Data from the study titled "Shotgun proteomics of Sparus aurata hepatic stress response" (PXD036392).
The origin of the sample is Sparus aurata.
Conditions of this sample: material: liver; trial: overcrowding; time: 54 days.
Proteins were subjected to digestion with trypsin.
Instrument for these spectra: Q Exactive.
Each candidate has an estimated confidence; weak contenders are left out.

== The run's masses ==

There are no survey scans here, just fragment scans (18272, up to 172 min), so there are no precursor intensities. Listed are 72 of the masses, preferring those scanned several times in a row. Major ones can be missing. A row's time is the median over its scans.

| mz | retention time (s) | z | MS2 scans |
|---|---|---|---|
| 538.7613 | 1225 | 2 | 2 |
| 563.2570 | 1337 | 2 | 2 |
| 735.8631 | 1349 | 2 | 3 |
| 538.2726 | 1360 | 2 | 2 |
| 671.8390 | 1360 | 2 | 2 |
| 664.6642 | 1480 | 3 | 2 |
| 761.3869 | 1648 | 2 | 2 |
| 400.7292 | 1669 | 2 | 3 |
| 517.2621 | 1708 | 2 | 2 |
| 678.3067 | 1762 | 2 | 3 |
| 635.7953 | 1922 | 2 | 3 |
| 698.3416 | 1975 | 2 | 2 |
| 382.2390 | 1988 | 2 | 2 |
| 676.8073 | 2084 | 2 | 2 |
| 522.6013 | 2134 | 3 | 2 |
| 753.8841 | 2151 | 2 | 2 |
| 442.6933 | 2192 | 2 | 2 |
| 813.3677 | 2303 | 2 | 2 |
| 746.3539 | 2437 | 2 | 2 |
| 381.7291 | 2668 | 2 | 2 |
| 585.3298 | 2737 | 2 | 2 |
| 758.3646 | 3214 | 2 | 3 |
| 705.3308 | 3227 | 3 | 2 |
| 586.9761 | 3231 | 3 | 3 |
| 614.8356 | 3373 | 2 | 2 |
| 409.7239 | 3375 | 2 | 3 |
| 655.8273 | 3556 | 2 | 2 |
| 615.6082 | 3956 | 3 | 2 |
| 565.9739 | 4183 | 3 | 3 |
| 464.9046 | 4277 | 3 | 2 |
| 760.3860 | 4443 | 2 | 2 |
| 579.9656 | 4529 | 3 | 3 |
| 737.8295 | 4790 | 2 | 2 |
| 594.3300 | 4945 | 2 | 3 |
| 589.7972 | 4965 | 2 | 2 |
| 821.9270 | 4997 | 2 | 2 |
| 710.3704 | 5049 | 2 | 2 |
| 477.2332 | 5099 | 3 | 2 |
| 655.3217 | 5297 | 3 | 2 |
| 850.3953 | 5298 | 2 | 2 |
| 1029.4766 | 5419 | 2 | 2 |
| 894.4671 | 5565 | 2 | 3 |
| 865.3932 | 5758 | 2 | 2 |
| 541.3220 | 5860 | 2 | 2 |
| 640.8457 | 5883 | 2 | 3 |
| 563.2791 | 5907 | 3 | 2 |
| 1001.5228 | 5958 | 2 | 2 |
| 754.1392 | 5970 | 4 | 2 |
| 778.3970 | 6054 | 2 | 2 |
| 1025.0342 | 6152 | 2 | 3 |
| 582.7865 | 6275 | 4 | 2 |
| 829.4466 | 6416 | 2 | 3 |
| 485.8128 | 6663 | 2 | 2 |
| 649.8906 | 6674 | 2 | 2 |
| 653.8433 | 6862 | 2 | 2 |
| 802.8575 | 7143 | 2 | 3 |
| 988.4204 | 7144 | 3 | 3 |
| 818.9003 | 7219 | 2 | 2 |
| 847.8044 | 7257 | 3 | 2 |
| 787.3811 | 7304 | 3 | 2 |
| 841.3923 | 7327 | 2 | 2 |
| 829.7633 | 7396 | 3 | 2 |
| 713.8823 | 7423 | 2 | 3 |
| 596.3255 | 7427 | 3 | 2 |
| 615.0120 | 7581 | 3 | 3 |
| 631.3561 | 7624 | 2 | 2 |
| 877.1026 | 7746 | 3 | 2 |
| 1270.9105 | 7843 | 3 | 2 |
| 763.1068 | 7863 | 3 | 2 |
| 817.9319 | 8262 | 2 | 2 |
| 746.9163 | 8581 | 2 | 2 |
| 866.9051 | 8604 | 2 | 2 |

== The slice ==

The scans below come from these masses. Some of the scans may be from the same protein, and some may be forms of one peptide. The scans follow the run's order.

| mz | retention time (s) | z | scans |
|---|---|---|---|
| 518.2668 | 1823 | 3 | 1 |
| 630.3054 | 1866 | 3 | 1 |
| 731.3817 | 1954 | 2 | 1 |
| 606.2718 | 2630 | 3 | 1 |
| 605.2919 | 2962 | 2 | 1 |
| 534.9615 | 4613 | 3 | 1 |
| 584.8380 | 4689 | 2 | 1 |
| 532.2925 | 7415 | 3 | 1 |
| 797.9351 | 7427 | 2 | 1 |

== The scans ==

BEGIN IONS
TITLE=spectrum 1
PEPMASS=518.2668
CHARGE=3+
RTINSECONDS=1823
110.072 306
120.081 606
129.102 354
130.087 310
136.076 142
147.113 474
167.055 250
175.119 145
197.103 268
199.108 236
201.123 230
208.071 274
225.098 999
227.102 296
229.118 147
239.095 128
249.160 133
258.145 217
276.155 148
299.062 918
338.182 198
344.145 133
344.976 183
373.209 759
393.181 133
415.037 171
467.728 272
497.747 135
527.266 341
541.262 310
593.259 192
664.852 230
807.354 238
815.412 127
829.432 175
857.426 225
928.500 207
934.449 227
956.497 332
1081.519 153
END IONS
Interpretation: SHLGRPDGNFVPEK, 99%
Labelled peaks: {"225.10": "b2", "373.21": "y3", "120.08": "imm F", "147.11": "y1", "129.10": "y1-H2O", "541.26": "b10^2+", "130.09": "y1-NH3", "110.07": "imm H", "227.10": "int PE", "467.73": "b9^2+", "197.10": "a2", "199.11": "int PE-CO", "664.85": "y12^2+", "934.45": "b9", "258.15": "y2-H2O", "338.18": "b3", "1081.52": "b10", "276.16": "y2"}

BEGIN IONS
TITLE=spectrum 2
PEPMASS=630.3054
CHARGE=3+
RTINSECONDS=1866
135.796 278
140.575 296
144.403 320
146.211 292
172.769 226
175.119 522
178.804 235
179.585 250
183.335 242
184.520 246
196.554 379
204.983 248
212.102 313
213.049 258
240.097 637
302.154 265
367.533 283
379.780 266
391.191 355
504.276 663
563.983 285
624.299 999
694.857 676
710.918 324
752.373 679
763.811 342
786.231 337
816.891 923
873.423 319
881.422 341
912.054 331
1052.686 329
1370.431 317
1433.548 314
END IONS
Interpretation: QQEDQTEREQLISER, 90%
Labelled peaks: {"624.30": "prec-H2O^3+", "816.89": "y13^2+", "752.37": "y12^2+", "694.86": "y11^2+", "504.28": "y4", "240.10": "b2-NH3", "175.12": "y1", "391.19": "y3"}

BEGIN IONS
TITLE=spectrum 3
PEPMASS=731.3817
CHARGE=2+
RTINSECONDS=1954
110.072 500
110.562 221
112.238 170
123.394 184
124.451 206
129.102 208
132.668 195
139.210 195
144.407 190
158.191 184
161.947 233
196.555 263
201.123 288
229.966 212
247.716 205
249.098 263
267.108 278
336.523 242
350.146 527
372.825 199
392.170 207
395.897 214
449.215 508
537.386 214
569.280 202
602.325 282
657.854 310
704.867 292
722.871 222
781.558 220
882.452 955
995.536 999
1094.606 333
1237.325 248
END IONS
Interpretation: (ac)-SHTVITTTTTTTR, 90%
Labelled peaks: {"995.54": "y9", "882.45": "y8", "350.15": "b3-H2O", "449.22": "b4-H2O", "110.07": "imm H", "1094.61": "y10", "657.85": "y12-H2O^2+", "201.12": "int TV", "267.11": "b2", "249.10": "b2-H2O", "722.87": "prec-NH3^2+"}

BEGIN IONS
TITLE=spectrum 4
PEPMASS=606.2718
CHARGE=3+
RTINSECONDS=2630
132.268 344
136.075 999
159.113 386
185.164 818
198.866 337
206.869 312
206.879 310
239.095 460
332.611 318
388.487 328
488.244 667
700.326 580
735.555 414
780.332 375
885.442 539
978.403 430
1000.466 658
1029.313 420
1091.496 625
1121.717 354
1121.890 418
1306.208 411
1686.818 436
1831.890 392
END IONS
Interpretation: ASVSDEHIDYPDSPER, 90%
Labelled peaks: {"136.08": "imm Y", "488.24": "y4", "1091.50": "y9", "700.33": "y6", "978.40": "y8", "780.33": "y13^2+"}

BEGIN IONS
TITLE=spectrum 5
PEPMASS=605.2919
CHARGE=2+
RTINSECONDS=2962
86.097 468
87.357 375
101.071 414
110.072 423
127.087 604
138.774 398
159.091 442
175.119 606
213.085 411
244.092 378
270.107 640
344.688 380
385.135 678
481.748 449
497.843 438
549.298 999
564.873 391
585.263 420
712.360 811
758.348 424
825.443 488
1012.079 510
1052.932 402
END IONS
Interpretation: GPDDLYTVSSR, 99%
Labelled peaks: {"549.30": "y5", "712.36": "y6", "385.14": "b4", "270.11": "b3", "175.12": "y1", "127.09": "a2", "825.44": "y7", "86.10": "imm L/I", "213.09": "int PD"}

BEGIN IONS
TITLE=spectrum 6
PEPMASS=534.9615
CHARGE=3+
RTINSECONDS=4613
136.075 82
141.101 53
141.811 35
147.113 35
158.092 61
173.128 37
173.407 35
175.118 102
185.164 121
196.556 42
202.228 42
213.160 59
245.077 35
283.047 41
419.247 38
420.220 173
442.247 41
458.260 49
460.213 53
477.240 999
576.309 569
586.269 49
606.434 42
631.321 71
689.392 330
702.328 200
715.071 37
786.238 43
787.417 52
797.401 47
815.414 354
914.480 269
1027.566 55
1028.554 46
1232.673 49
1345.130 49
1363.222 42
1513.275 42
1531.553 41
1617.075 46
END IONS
Interpretation: KTDIDEIVLVGGSTR, 99%
Labelled peaks: {"477.24": "y5", "576.31": "y6", "815.41": "b7", "689.39": "y7", "914.48": "b8", "702.33": "b6", "420.22": "y4", "185.16": "int IV-CO", "175.12": "y1", "158.09": "y1-NH3", "213.16": "int IV", "1027.57": "b9", "460.21": "y5-NH3", "787.42": "a7", "458.26": "b4", "797.40": "b7-H2O", "245.08": "int DE"}

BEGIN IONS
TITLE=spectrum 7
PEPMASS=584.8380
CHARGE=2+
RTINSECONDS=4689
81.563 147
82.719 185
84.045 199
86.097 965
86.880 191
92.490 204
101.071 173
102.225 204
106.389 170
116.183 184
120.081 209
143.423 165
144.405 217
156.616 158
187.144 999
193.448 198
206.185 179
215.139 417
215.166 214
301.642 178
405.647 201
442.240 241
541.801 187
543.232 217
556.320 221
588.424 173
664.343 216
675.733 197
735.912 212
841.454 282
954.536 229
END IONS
Interpretation: TIIGIDVNPAR, 90%
Labelled peaks: {"187.14": "a2", "86.10": "imm L/I", "215.14": "b2", "841.45": "y8", "954.54": "y9", "556.32": "y5"}

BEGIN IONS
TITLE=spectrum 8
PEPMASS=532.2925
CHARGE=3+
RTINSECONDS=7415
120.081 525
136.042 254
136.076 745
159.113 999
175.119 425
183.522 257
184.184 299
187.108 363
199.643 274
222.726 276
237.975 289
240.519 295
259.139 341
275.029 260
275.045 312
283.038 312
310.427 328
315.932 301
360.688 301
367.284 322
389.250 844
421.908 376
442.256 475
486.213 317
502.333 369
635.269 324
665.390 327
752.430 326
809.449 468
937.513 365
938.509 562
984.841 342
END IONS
Interpretation: SVIGMGIGAGSYILTR, 99%
Labelled peaks: {"159.11": "a2", "389.25": "y3", "136.08": "imm Y", "809.45": "y7", "175.12": "y1", "502.33": "y4", "937.51": "y9", "187.11": "b2", "259.14": "y2-NH3", "665.39": "y5", "752.43": "y6"}

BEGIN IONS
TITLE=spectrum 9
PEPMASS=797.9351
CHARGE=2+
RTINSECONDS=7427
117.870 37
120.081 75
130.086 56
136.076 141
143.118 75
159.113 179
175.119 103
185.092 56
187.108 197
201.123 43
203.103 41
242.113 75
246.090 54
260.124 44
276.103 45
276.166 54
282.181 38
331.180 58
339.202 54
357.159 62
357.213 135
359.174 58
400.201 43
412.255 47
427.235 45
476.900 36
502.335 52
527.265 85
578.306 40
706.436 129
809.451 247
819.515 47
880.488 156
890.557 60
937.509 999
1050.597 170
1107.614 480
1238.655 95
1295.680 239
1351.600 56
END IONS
Same neutral mass as scan 8, at another charge and at about the same time. Shared peaks include that scan's b2, y1, y4, y7 and y9.
Interpretation: SVIGMGIGAGSYILTR, 99%
Labelled peaks: {"937.51": "y9", "1107.61": "y11", "809.45": "y7", "1295.68": "y13", "187.11": "b2", "159.11": "a2", "1050.60": "y10", "880.49": "y8", "136.08": "imm Y", "357.21": "b4", "175.12": "y1", "1238.66": "y12", "527.27": "b6-H2O", "359.17": "int IGMG", "276.17": "y2", "246.09": "int GMG", "339.20": "b4-H2O", "502.34": "y4", "282.18": "b3-H2O"}

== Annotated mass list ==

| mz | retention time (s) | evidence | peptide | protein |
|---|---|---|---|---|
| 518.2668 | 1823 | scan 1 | SHLGRPDGNFVPEK | PGK2 |
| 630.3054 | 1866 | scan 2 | QQEDQTEREQLISER | Ig-like domain-containing protein (A0A671UTS9) |
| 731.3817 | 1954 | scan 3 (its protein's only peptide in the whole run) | (ac)-SHTVITTTTTTTR | cmtm7 (rests on one peptide) |
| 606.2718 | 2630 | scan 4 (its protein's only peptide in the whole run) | ASVSDEHIDYPDSPER | trim25 (rests on one peptide) |
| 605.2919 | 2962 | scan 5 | GPDDLYTVSSR | Ig-like domain-containing protein (A0A671UTS9) |
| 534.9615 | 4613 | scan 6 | KTDIDEIVLVGGSTR | HSPA5 |
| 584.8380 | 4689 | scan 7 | TIIGIDVNPAR | Alcohol dehydrogenase 5-like (A0A671YHK2) |
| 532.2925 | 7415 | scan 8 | SVIGMGIGAGSYILTR | NDRG1 |
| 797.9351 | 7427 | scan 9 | SVIGMGIGAGSYILTR | NDRG1 |

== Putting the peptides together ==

- Scans 2 and 5: 2 peptides of Ig-like domain-containing protein (LOC115590457, A0A671UTS9). These scans cover residues 203-213 and 289-303 of its 442 residues.